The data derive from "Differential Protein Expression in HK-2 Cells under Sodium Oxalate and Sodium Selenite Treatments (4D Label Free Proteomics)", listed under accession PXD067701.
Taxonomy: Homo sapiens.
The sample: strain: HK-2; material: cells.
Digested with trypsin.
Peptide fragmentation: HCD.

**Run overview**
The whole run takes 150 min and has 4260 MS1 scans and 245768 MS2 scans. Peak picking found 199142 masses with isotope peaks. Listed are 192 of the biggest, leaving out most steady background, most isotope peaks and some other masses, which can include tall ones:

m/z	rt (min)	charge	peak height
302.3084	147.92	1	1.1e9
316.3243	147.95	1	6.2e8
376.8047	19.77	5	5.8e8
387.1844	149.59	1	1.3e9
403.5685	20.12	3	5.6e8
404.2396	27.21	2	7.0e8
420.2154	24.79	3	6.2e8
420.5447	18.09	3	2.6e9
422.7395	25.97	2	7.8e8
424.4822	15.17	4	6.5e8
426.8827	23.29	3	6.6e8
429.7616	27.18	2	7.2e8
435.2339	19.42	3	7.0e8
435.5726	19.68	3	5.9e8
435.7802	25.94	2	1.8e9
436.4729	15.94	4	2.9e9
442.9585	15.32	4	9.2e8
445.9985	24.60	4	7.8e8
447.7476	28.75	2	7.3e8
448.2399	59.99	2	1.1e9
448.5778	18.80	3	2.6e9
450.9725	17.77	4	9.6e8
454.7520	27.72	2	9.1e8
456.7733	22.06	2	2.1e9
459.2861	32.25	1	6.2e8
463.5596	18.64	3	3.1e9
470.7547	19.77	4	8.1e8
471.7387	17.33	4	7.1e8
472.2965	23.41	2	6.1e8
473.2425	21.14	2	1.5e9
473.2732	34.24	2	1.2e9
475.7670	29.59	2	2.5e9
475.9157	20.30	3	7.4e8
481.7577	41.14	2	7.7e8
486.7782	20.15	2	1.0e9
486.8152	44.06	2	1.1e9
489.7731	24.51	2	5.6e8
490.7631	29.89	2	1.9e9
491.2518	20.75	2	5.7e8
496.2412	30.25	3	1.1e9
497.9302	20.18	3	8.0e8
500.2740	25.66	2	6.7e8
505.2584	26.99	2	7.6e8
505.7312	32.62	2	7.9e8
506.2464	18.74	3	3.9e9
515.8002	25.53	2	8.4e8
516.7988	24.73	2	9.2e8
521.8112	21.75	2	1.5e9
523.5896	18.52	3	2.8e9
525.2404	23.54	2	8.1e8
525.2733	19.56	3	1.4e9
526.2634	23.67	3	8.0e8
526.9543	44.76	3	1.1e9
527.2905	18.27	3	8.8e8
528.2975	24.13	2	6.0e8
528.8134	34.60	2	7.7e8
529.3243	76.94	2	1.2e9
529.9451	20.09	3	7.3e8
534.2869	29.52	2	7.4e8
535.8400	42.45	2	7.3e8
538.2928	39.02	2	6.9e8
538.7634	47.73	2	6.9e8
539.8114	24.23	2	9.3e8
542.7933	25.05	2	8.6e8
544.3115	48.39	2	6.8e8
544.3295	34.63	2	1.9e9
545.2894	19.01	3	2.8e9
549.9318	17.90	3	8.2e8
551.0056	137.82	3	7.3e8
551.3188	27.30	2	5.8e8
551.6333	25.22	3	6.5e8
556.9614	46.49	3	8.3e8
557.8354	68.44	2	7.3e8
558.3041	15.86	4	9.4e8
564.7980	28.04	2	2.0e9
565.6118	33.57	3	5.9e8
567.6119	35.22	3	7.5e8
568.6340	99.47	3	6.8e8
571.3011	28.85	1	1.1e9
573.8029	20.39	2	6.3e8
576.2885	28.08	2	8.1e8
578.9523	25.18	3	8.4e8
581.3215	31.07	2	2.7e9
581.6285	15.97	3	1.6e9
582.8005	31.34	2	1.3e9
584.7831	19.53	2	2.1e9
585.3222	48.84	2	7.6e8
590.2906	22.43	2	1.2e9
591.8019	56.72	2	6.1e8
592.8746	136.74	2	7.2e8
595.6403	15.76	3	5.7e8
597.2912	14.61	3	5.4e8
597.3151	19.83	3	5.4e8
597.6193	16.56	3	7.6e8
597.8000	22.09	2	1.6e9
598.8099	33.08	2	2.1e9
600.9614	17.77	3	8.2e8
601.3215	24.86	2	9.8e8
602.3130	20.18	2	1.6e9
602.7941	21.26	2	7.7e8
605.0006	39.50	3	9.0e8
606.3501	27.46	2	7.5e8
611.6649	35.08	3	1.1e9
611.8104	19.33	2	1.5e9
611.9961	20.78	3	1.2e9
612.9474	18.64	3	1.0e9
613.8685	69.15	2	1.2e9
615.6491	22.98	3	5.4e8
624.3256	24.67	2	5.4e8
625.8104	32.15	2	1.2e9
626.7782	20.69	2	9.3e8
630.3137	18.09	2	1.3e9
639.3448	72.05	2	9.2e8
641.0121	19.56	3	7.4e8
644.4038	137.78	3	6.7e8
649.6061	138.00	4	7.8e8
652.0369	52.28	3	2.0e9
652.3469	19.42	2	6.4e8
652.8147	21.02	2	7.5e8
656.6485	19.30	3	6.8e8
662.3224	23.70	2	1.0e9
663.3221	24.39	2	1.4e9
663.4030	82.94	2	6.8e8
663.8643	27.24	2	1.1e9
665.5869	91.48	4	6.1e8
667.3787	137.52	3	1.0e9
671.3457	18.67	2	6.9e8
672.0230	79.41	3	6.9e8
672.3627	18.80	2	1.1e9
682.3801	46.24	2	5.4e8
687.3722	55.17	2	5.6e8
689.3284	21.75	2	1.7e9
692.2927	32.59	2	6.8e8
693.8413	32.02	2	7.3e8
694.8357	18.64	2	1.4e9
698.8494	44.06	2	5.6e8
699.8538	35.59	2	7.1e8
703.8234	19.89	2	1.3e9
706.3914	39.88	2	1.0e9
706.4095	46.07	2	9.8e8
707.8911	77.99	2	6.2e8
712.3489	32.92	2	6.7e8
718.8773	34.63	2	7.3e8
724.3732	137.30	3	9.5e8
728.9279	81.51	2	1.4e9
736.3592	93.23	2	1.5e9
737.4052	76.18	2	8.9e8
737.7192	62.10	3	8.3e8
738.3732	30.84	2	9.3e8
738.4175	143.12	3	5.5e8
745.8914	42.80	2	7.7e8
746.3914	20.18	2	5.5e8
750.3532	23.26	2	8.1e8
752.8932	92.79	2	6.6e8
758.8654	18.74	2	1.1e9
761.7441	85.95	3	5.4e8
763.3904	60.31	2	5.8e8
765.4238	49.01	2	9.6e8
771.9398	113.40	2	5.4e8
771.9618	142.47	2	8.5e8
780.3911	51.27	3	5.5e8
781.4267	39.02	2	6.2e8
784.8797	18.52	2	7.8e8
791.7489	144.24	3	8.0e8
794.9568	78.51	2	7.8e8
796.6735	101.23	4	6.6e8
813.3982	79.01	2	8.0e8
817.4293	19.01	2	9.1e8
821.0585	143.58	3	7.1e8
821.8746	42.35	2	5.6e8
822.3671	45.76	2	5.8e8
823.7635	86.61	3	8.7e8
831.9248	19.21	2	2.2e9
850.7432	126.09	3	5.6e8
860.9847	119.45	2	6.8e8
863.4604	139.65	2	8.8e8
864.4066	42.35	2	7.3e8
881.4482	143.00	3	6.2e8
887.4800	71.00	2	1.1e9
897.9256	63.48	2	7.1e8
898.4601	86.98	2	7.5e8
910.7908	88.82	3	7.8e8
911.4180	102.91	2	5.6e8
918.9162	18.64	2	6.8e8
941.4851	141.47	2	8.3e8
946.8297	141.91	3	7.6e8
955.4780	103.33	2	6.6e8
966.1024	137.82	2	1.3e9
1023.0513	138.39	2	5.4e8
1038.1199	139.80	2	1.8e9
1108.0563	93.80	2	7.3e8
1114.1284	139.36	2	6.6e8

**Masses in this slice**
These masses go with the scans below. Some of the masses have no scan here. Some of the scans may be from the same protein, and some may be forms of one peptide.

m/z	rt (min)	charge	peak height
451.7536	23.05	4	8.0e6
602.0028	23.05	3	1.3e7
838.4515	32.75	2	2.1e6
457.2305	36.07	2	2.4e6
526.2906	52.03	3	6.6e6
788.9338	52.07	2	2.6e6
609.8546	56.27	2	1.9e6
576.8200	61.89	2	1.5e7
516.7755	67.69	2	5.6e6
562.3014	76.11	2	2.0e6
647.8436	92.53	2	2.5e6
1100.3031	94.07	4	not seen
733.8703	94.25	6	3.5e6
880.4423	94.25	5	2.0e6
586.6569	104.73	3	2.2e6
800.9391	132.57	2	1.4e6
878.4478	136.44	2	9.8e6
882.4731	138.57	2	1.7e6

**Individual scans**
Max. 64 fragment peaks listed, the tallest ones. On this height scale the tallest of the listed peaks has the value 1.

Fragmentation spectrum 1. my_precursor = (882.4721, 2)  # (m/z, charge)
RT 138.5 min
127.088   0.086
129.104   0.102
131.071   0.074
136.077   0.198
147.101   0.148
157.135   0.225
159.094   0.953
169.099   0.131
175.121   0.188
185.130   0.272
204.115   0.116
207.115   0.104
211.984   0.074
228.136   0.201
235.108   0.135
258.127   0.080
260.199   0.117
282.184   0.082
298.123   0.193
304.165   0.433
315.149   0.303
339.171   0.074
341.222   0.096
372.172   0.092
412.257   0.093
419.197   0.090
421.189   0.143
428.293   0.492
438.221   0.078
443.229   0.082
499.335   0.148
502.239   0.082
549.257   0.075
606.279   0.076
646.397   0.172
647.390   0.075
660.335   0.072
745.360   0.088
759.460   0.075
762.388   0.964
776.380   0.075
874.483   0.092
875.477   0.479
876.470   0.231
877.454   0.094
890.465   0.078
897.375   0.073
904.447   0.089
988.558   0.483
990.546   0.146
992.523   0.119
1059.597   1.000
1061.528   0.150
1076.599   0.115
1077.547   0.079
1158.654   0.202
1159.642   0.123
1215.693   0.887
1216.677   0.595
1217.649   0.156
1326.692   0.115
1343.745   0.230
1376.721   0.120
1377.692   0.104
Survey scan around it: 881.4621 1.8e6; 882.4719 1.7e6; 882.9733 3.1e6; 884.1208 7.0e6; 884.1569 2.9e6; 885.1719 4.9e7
Ion assignments:
- 175.12: y1
- 304.17: y2
- 419.20: y3
- 762.39: y6
- 875.48: y7
- 988.56: y8
- 1059.60: y9
- 1158.65: y10
- 1215.69: y11
- 1343.75: y12
- 235.11: b2
- 421.19: b3
- 549.26: b4
- 606.28: b5
- 776.38: b7
- 745.36: y6-NH3
- 1326.69: y12-NH3
- 207.12: a2
- 157.14: int(AL-CO)
- 185.13: int(AL)
- 228.14: int(GVA)
- 258.13: int(AW)
- 315.15: int(WQ)
- 341.22: int(GVAL)
- 372.17: int(WQG)
- 136.08: Y immonium
- 159.09: W immonium
Match: YAWQGVALLPFVDER, very strong
Source protein: 5'-3' exoribonuclease 2 (XRN2, Q9H0D6)

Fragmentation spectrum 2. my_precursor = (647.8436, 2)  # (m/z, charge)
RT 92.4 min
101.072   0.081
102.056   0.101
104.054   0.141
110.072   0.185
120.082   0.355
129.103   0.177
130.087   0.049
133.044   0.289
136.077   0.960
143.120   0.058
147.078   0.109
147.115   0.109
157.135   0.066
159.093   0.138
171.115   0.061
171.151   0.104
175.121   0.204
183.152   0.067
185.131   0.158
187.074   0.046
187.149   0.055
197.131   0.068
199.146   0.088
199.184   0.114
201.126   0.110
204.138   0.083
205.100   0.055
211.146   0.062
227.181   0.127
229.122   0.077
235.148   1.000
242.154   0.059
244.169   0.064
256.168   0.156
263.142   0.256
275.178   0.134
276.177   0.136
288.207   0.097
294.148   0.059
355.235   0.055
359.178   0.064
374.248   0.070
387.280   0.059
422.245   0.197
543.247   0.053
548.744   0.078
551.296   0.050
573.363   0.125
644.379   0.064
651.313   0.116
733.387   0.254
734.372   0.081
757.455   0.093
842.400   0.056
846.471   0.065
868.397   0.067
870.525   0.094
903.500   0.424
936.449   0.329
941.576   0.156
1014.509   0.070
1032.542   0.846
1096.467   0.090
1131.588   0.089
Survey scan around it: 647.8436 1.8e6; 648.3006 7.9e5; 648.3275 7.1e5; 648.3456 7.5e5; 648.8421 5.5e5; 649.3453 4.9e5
Ion assignments:
- 175.12: y1
- 288.21: y2
- 387.28: y3
- 573.36: y4
- 733.39: y5
- 846.47: y6
- 903.50: y7
- 1032.54: y8
- 263.14: b2
- 235.15: a2
- 143.12: int(GL-CO)
- 171.12: int(GL)
- 187.07: int(EG)
- 201.13: int(VE-CO)
- 229.12: int(VE)
- 102.06: E immonium
- 133.04: C(cam) immonium
- 136.08: Y immonium
- 159.09: W immonium
Match: YVEGLC(+57.02)WVLR, very strong
Source protein: 5'-3' exoribonuclease 2 (XRN2, Q9H0D6)

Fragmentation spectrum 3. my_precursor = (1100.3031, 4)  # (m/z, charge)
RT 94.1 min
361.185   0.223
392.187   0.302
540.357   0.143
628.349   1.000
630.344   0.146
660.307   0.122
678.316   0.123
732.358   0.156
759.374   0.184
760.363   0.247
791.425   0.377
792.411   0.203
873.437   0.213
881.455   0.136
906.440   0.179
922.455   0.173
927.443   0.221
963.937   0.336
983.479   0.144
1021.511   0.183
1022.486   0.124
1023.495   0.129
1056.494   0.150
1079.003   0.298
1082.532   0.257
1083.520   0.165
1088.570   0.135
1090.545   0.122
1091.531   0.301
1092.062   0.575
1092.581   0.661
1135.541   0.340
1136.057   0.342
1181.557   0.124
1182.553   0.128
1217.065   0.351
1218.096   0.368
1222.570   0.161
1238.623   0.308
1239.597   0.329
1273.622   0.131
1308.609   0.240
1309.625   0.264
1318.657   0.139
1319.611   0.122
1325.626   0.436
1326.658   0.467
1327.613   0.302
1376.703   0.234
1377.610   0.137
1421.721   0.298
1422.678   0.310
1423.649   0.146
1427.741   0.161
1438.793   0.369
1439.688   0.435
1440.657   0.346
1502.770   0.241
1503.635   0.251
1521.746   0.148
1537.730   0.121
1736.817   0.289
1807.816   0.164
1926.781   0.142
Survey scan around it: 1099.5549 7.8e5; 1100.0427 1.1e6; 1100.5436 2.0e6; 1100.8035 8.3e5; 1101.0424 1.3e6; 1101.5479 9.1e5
Ion assignments:
- 540.36: y5
- 881.46: y8
- 1021.51: y18^2
- 1079.00: y19^2
- 1135.54: y20^2
- 1217.07: y21^2
- 1273.62: y22^2
- 983.48: b18^2
- 1807.82: b32^2
- 791.43: b8-NH3
- 1056.49: b19-NH3^2
Match: IPVDASKPNPNDVEFDNLYLDMNGIIHPC(+57.02)THPEDKPAPK, weak
Source protein: 5'-3' exoribonuclease 2 (XRN2, Q9H0D6), if the peptide is right

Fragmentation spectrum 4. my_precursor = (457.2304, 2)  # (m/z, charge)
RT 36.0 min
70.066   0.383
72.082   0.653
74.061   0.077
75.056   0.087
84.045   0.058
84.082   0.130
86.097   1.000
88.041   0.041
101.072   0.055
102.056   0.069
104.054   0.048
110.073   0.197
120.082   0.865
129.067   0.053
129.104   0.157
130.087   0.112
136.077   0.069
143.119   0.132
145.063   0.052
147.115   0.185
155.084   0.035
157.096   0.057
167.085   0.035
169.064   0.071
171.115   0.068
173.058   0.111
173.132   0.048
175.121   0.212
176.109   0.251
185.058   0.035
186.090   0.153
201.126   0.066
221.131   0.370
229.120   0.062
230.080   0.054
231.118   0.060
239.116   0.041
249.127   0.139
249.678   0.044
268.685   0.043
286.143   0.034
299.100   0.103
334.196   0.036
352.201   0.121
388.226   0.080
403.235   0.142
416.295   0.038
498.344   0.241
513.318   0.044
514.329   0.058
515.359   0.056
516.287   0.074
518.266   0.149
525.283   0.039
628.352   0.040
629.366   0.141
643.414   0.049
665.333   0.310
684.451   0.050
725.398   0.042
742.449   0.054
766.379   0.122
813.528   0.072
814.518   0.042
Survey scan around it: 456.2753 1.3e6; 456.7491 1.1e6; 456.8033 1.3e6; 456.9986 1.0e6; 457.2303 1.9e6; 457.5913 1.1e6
Ion assignments:
- 175.12: y1
- 403.24: y3
- 518.27: y4
- 665.33: y5
- 766.38: y6
- 249.13: b2
- 231.12: b2-H2O
- 221.13: a2
- 72.08: V immonium
- 74.06: T immonium
- 84.05: E-H2O immonium
- 88.04: D immonium
- 102.06: E immonium
- 120.08: F immonium
Match: FTFDVER, very strong
Source protein: 5'-3' exoribonuclease 2 (XRN2, Q9H0D6)

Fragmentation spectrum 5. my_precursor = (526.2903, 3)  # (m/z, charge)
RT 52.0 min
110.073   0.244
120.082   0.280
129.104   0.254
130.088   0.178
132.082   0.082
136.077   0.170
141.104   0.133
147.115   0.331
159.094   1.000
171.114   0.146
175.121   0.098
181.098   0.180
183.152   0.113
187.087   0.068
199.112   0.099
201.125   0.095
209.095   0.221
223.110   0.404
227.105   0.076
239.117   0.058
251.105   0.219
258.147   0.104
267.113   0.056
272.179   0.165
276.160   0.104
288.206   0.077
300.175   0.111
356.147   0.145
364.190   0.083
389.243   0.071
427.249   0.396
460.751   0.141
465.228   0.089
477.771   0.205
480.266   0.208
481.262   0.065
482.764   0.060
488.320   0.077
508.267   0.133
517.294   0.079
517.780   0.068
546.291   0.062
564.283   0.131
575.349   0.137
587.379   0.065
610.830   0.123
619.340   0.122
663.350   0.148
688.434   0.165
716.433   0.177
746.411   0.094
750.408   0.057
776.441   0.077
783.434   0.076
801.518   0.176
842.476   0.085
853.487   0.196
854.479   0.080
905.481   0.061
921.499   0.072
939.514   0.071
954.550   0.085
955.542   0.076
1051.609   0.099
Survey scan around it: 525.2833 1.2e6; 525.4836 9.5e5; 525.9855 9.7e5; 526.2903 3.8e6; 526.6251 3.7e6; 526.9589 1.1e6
Ion assignments:
- 147.12: y1
- 276.16: y2
- 389.24: y3
- 488.32: y4
- 587.38: y5
- 716.43: y6
- 853.49: y7
- 427.25: y7^2
- 954.55: y8
- 477.77: y8^2
- 1051.61: y9
- 619.34: y10^2
- 227.11: b2
- 129.10: y1-H2O
- 130.09: y1-NH3
- 258.15: y2-H2O
- 517.29: y9-H2O^2
- 517.78: y9-NH3^2
- 610.83: y10-NH3^2
- 209.10: b2-H2O
- 508.27: b4-H2O
- 199.11: a2
- 239.12: int(TH)
- 267.11: int(HE)
- 272.18: int(LW-CO)
- 300.18: int(LW)
- 564.28: int(PTHEV)
- 663.35: int(PTHEVV)
- 110.07: H immonium
- 159.09: W immonium
Match: EPLWPTHEVVLEK, very strong
Source protein: Bromodomain adjacent to zinc finger domain protein 2A (BAZ2A, Q9UIF9)

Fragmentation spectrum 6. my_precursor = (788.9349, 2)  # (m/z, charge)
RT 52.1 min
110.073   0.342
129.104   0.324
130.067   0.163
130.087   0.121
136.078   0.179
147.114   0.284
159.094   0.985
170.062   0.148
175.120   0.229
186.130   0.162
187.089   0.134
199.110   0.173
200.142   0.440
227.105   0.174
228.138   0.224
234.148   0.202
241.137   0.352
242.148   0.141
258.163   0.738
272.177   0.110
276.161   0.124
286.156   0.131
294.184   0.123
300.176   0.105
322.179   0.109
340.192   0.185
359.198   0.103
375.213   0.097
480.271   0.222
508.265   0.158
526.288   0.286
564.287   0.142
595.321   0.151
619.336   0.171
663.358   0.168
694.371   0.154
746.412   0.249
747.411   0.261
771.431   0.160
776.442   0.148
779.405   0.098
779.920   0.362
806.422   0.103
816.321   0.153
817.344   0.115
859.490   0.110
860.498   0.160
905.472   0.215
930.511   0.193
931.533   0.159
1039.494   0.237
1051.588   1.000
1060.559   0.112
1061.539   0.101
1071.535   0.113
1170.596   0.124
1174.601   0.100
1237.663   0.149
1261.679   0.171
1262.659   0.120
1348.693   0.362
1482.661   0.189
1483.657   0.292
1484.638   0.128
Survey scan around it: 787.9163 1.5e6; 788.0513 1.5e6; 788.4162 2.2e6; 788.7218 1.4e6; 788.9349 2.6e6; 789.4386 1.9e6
Same neutral mass as scan 5, at another charge and at about the same time. Shared peaks include scan 5's b2, y1, y2, y9 and y10^2.
Ion assignments:
- 147.11: y1
- 276.16: y2
- 1051.59: y9
- 526.29: y9^2
- 1237.66: y10
- 619.34: y10^2
- 227.11: b2
- 340.19: b3
- 129.10: y1-H2O
- 130.09: y1-NH3
- 322.18: b3-H2O
- 508.27: b4-H2O
- 1071.54: b9-H2O
- 1170.60: b10-H2O
- 199.11: a2
- 779.92: precursor-H2O^2
- 564.29: int(PTHEV)
- 110.07: H immonium
- 159.09: W immonium
Match: EPLWPTHEVVLEK, strong
Source protein: Bromodomain adjacent to zinc finger domain protein 2A (BAZ2A, Q9UIF9)

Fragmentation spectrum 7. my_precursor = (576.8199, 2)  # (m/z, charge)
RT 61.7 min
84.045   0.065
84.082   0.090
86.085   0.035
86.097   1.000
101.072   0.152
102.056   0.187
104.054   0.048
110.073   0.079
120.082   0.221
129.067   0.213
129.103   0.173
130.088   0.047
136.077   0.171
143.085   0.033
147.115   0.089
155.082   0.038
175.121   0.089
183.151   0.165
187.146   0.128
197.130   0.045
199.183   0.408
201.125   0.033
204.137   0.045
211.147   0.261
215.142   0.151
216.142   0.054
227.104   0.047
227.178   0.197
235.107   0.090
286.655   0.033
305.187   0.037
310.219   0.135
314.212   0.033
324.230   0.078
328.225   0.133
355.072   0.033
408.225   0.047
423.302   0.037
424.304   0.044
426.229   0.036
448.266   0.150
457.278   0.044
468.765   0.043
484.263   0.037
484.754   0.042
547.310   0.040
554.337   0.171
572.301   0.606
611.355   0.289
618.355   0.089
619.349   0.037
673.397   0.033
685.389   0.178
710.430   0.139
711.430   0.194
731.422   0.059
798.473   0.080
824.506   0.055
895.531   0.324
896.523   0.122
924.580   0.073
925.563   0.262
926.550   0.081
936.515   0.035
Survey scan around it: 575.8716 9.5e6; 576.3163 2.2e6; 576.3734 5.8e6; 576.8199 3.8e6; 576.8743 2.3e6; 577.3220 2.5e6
Ion assignments:
- 175.12: y1
- 572.30: y4
- 685.39: y5
- 798.47: y6
- 895.53: y7
- 448.27: y7^2
- 129.07: b2
- 101.07: a2
- 324.23: int(PLL)
- 84.05: E-H2O immonium
- 86.10: L/I immonium
- 102.06: E immonium
Match: GAEPLLPWNR, very strong
Source protein: 5'-3' exoribonuclease 2 (XRN2, Q9H0D6)

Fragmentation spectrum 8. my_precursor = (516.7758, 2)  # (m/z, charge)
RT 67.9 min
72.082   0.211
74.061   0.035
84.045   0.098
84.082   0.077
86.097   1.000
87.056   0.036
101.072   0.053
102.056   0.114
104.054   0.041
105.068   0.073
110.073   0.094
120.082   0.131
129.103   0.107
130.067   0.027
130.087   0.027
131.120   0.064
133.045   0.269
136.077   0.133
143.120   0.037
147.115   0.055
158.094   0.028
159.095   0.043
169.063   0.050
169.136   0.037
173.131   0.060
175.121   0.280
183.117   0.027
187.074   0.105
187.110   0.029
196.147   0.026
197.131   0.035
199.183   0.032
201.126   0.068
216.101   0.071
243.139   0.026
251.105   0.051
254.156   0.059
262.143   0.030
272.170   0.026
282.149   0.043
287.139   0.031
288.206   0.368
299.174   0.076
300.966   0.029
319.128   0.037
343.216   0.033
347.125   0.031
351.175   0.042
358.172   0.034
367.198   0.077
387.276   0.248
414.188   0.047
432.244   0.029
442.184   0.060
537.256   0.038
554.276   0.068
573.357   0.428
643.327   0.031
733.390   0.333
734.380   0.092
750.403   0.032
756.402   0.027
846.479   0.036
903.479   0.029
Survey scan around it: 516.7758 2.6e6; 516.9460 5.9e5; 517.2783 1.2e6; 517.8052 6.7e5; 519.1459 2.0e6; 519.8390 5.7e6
Compared with scan 2, the neutral mass is about 262.14 Da lighter. The peaks in common include scan 2's y1, y2, y3, y4, y5 and y6.
Ion assignments:
- 175.12: y1
- 288.21: y2
- 387.28: y3
- 573.36: y4
- 733.39: y5
- 367.20: y5^2
- 846.48: y6
- 187.07: b2
- 158.09: y1-NH3
- 169.06: b2-H2O
- 282.15: b3-H2O
- 442.18: b4-H2O
- 102.06: a1
- 72.08: V immonium
- 84.05: E-H2O immonium
- 86.10: L/I immonium
- 133.05: C(cam) immonium
- 159.10: W immonium
Match: EGLC(+57.02)WVLR, very strong
Source protein: 5'-3' exoribonuclease 2 (XRN2, Q9H0D6)

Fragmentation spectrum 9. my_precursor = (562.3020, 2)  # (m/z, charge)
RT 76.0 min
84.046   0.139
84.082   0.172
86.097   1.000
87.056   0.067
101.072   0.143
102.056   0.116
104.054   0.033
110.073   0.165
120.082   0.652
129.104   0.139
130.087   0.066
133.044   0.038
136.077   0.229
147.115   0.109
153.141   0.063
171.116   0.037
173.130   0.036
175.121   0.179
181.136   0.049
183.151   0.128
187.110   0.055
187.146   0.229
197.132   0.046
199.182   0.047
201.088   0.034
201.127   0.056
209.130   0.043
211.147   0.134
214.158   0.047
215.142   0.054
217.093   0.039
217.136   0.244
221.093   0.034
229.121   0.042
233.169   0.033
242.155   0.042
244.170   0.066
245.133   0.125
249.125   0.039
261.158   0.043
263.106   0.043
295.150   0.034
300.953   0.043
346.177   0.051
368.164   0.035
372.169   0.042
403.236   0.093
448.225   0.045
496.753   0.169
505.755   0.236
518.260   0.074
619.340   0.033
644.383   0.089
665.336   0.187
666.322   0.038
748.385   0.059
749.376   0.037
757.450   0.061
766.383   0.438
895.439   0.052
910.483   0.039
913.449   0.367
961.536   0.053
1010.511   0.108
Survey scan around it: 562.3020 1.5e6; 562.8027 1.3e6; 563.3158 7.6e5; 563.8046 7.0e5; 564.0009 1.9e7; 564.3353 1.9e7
Against scan 4, this peptide measures about 210.14 Da heavier. Recurring here: scan 4's y1, y3, y4, y5 and y6.
Ion assignments:
- 175.12: y1
- 403.24: y3
- 518.26: y4
- 665.34: y5
- 766.38: y6
- 913.45: y7
- 1010.51: y8
- 505.76: y8^2
- 211.15: b2
- 748.39: y6-H2O
- 895.44: y7-H2O
- 448.23: y7-H2O^2
- 496.75: y8-H2O^2
- 183.15: a2
- 201.13: int(VE-CO)
- 217.14: int(PF-CO)
- 229.12: int(VE)
- 245.13: int(PF)
- 249.13: int(FT)
- 263.11: int(FD)
- 84.05: E-H2O immonium
- 86.10: L/I immonium
- 102.06: E immonium
- 120.08: F immonium
Match: LPFTFDVER, very strong
Source protein: 5'-3' exoribonuclease 2 (XRN2, Q9H0D6)

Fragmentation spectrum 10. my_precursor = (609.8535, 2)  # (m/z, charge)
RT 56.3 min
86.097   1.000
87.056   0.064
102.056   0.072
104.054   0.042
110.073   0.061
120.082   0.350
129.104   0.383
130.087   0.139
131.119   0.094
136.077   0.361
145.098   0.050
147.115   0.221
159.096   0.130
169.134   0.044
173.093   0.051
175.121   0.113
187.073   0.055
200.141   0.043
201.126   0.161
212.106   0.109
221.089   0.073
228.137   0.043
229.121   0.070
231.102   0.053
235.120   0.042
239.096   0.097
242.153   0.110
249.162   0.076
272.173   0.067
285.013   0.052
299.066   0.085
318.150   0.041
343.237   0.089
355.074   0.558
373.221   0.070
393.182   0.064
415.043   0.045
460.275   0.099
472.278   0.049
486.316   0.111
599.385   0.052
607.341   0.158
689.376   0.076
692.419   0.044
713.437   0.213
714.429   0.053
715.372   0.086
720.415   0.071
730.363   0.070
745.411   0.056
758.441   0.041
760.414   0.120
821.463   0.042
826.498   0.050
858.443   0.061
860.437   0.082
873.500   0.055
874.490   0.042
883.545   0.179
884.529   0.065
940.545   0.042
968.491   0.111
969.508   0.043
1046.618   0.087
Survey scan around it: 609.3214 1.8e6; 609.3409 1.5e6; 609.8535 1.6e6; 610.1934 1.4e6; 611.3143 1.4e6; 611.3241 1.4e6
Ion assignments:
- 175.12: y1
- 272.17: y2
- 373.22: y3
- 486.32: y4
- 599.39: y5
- 713.44: y6
- 883.55: y8
- 1046.62: y9
- 173.09: b2
- 393.18: b4
- 318.15: b3-H2O
- 715.37: b7-H2O
- 145.10: a2
- 86.10: L/I immonium
- 87.06: N immonium
- 136.08: Y immonium
Match: ATYGINIITPR, very strong
Source protein: Large subunit GTPase 1 homolog (LSG1, Q9H089)

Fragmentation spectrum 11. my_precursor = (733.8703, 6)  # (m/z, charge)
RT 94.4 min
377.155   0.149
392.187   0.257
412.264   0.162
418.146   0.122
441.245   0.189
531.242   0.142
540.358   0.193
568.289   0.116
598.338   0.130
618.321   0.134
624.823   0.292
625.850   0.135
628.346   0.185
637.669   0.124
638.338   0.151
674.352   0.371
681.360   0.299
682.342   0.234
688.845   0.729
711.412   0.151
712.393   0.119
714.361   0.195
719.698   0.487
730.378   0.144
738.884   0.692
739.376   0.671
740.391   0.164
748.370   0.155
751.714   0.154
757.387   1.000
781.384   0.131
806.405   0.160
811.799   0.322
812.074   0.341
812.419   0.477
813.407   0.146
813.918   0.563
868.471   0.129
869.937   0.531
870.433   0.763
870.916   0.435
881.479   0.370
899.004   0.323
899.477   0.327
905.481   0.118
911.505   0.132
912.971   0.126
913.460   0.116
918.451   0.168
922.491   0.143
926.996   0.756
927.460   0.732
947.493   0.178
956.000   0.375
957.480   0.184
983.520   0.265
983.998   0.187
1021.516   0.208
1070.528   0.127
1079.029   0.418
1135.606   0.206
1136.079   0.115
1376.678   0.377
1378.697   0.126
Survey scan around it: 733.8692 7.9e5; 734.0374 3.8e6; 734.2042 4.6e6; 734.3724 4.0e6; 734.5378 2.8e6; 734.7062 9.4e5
Ion assignments:
- 412.26: y4
- 540.36: y5
- 881.48: y8
- 441.25: y8^2
- 1376.68: y12
- 688.85: y12^2
- 813.92: y14^2
- 956.00: y17^2
- 637.67: y17^3
- 1021.52: y18^2
- 1079.03: y19^2
- 719.70: y19^3
- 757.39: y20^3
- 711.41: b7
- 624.82: b12^2
- 674.35: b13^2
- 738.88: b14^2
- 812.42: b15^2
- 869.94: b16^2
- 748.37: y13-H2O^2
- 947.49: y17-NH3^2
- 1070.53: y19-NH3^2
- 905.48: b9-NH3
- 730.38: b14-NH3^2
- 918.45: b17-NH3^2
- 392.19: int(YLD)
- 418.15: int(DMNG)
- 870.43: b16^2 isotope
Match: IPVDASKPNPNDVEFDNLYLDMNGIIHPC(+57.02)THPEDKPAPK, strong
Source protein: 5'-3' exoribonuclease 2 (XRN2, Q9H0D6)

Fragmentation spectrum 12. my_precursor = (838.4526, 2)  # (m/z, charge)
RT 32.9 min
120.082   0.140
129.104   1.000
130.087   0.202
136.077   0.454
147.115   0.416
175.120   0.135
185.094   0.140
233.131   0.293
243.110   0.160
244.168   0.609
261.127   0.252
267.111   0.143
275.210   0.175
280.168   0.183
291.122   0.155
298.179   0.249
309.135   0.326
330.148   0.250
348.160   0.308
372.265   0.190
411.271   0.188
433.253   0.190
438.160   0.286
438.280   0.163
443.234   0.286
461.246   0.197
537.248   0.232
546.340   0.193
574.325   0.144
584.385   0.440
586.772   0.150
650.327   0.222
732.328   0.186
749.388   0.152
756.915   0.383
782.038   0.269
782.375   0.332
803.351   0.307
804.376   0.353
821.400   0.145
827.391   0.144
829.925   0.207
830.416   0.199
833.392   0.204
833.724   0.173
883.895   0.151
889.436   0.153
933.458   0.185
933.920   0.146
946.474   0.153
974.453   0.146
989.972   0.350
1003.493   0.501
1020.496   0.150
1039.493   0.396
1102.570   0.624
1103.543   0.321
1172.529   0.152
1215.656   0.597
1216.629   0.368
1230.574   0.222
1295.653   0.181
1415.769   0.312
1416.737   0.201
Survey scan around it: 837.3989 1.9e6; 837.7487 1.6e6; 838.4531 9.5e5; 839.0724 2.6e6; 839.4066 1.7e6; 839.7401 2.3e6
Ion assignments:
- 147.12: y1
- 244.17: y2
- 372.27: y3
- 1003.49: y8
- 1102.57: y9
- 1215.66: y10
- 1415.77: y12
- 756.92: y13^2
- 261.13: b2
- 348.16: b3
- 461.25: b4
- 574.33: b5
- 129.10: y1-H2O
- 130.09: y1-NH3
- 330.15: b3-H2O
- 443.23: b4-H2O
- 233.13: a2
- 280.17: int(PSI-H2O)
- 298.18: int(PSI)
- 136.08: Y immonium
Match: YPSIIVNC(+57.02)VEEKPK, very strong
Source protein: 5'-3' exoribonuclease 2 (XRN2, Q9H0D6)

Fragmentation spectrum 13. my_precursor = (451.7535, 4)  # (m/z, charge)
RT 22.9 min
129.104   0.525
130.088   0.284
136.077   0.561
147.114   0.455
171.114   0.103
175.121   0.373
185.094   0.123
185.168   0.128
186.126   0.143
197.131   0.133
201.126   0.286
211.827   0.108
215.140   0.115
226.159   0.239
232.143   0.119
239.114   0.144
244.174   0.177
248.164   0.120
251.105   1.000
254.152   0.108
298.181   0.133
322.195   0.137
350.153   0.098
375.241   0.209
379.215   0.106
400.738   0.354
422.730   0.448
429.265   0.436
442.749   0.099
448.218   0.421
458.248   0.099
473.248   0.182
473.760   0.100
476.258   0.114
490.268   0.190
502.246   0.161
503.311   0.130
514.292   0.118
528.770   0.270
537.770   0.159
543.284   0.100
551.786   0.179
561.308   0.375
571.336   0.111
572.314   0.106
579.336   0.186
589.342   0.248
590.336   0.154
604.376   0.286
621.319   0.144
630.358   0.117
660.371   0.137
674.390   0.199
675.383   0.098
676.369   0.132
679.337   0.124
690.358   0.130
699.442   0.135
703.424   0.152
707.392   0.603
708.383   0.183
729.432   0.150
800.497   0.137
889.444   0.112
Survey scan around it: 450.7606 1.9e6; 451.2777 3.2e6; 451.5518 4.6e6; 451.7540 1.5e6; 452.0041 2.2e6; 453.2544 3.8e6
Against scan 12, the neutral mass is about 128.09 Da heavier. Shared peaks include scan 12's y1. Shifted by that mass: scan 12's b3 to 476.26 (b4 here), b4 to 589.34 (b5 here).
Ion assignments:
- 147.11: y1
- 630.36: y5
- 729.43: y6
- 889.44: y7
- 502.25: y8^2
- 551.79: y9^2
- 708.38: y12^2
- 476.26: b4
- 589.34: b5
- 129.10: y1-H2O
- 130.09: y1-NH3
- 458.25: b4-H2O
- 571.34: b5-H2O
- 572.31: b5-NH3
- 136.08: Y immonium
Match: KYPSIIVNC(+57.02)VEEKPK, very strong
Source protein: 5'-3' exoribonuclease 2 (XRN2, Q9H0D6)

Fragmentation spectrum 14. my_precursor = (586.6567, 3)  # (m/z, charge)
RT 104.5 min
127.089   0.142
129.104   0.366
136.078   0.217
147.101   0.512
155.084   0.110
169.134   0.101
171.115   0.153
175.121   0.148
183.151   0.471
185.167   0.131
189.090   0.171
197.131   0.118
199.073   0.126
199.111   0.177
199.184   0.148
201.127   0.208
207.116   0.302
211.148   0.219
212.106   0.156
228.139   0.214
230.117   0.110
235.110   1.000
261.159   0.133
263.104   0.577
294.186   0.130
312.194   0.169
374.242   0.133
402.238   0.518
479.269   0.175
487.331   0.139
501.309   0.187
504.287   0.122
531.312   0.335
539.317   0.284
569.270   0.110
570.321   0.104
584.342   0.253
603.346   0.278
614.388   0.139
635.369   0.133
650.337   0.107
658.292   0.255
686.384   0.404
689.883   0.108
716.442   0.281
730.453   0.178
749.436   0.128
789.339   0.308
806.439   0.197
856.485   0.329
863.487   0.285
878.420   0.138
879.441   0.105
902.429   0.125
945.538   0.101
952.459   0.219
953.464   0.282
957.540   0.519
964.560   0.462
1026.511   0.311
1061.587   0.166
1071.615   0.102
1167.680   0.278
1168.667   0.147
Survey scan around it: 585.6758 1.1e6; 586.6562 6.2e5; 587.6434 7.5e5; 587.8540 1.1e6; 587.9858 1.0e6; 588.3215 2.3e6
Ion assignments:
- 175.12: y1
- 539.32: y5
- 686.38: y6
- 856.49: y8
- 957.54: y9
- 479.27: y9^2
- 1167.68: y11
- 584.34: y11^2
- 263.10: b2
- 689.88: y13-H2O^2
- 235.11: a2
- 294.19: int(TPI-H2O)
- 312.19: int(TPI)
Match: DFVQTPITGIFGGHIR, strong
Source protein: Ubiquitin carboxyl-terminal hydrolase 10 (USP10, Q14694)

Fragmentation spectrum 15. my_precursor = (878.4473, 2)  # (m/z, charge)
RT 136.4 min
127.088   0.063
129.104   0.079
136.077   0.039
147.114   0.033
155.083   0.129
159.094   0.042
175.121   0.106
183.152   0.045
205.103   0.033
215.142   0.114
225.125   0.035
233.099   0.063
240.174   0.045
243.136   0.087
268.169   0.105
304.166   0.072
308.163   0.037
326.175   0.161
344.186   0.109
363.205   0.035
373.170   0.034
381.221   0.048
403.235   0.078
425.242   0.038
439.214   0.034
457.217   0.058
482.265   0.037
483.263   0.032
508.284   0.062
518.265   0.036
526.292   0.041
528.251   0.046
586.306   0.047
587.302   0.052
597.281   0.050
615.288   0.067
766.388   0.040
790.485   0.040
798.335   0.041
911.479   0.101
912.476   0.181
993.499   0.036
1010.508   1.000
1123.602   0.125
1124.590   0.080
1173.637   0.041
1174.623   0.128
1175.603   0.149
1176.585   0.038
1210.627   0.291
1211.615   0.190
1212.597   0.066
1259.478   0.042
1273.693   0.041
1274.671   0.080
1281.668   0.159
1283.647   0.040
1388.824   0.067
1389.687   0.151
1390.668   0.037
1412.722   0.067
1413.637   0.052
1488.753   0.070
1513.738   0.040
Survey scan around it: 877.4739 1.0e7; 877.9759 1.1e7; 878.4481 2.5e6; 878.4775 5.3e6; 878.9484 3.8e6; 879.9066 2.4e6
Compared with scan 9, this peptide measures about 632.29 Da heavier. The peaks in common include that scan's y1, y3, y4, y6 and y8.
Ion assignments:
- 175.12: y1
- 304.17: y2
- 403.24: y3
- 518.27: y4
- 766.39: y6
- 1010.51: y8
- 1123.60: y9
- 1210.63: y10
- 1281.67: y11
- 1412.72: y12
- 1513.74: y13
- 243.14: b2
- 344.19: b3
- 225.13: b2-H2O
- 326.18: b3-H2O
- 457.22: b4-H2O
- 528.25: b5-H2O
- 615.29: b6-H2O
- 215.14: a2
- 205.10: int(TM-CO)
- 233.10: int(TM)
Match: ELTMASLPFTFDVER, very strong
Source protein: 5'-3' exoribonuclease 2 (XRN2, Q9H0D6)

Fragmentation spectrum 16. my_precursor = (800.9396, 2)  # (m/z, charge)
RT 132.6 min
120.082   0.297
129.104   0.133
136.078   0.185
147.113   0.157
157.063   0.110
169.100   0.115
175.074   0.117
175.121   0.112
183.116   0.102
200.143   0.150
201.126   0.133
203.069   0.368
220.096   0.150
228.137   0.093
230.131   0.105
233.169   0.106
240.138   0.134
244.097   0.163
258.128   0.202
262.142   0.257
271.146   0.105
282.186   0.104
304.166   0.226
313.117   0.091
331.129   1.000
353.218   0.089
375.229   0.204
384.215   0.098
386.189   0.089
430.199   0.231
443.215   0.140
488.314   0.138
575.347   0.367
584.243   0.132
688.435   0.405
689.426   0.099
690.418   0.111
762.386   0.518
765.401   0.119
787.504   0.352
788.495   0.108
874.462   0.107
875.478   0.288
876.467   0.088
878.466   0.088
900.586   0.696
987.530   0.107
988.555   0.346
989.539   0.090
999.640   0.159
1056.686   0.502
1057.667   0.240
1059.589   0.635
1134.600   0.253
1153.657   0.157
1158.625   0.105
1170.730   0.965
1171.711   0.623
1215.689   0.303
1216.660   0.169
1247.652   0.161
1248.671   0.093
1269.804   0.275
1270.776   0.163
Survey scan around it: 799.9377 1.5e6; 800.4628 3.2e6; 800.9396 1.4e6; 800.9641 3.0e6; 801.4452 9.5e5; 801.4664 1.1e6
Compared with scan 1, the neutral mass is about 163.06 Da lighter. The peaks in common include scan 1's y1, y2, y6, y7, y8, y9 and y11. Moved by the same mass: scan 1's b3 to 258.13 (b2 here), b4 to 386.19 (b3 here), b5 to 443.22 (b4 here).
Ion assignments:
- 175.12: y1
- 304.17: y2
- 762.39: y6
- 875.48: y7
- 988.56: y8
- 1059.59: y9
- 1215.69: y11
- 258.13: b2
- 386.19: b3
- 443.22: b4
- 230.13: a2
- 228.14: int(GVA)
- 120.08: F immonium
Match: AWQGVALLPFVDER, very strong
Source protein: 5'-3' exoribonuclease 2 (XRN2, Q9H0D6)

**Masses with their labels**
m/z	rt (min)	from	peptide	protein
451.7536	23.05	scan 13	KYPSIIVNC(+57.02)VEEKPK	XRN2
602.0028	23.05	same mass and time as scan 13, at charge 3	KYPSIIVNC(+57.02)VEEKPK	XRN2
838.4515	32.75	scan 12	YPSIIVNC(+57.02)VEEKPK	XRN2
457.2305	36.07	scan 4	FTFDVER	XRN2
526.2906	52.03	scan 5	EPLWPTHEVVLEK	BAZ2A
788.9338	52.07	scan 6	EPLWPTHEVVLEK	BAZ2A
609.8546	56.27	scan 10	ATYGINIITPR	LSG1
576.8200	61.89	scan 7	GAEPLLPWNR	XRN2
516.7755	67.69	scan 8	EGLC(+57.02)WVLR	XRN2
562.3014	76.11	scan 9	LPFTFDVER	XRN2
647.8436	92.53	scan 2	YVEGLC(+57.02)WVLR	XRN2
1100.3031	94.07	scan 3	IPVDASKPNPNDVEFDNLYLDMNGIIHPC(+57.02)THPEDKPAPK (uncertain)	XRN2, if the peptide is right
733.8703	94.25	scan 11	IPVDASKPNPNDVEFDNLYLDMNGIIHPC(+57.02)THPEDKPAPK	XRN2
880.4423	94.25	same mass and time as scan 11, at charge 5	IPVDASKPNPNDVEFDNLYLDMNGIIHPC(+57.02)THPEDKPAPK	XRN2
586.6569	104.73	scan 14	DFVQTPITGIFGGHIR	USP10
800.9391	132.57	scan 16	AWQGVALLPFVDER	XRN2
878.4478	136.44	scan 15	ELTMASLPFTFDVER	XRN2
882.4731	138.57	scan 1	YAWQGVALLPFVDER	XRN2

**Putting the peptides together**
- Scans 1, 2, 4, 7, 8, 9, 11, 12, 13, 15 and 16: 11 peptides of 5'-3' exoribonuclease 2 (XRN2, Q9H0D6). These scans cover residues 13-27, 34-72, 316-330, 542-551, 642-656 and 886-895 of its 950 residues. Scan 3 may belong here too.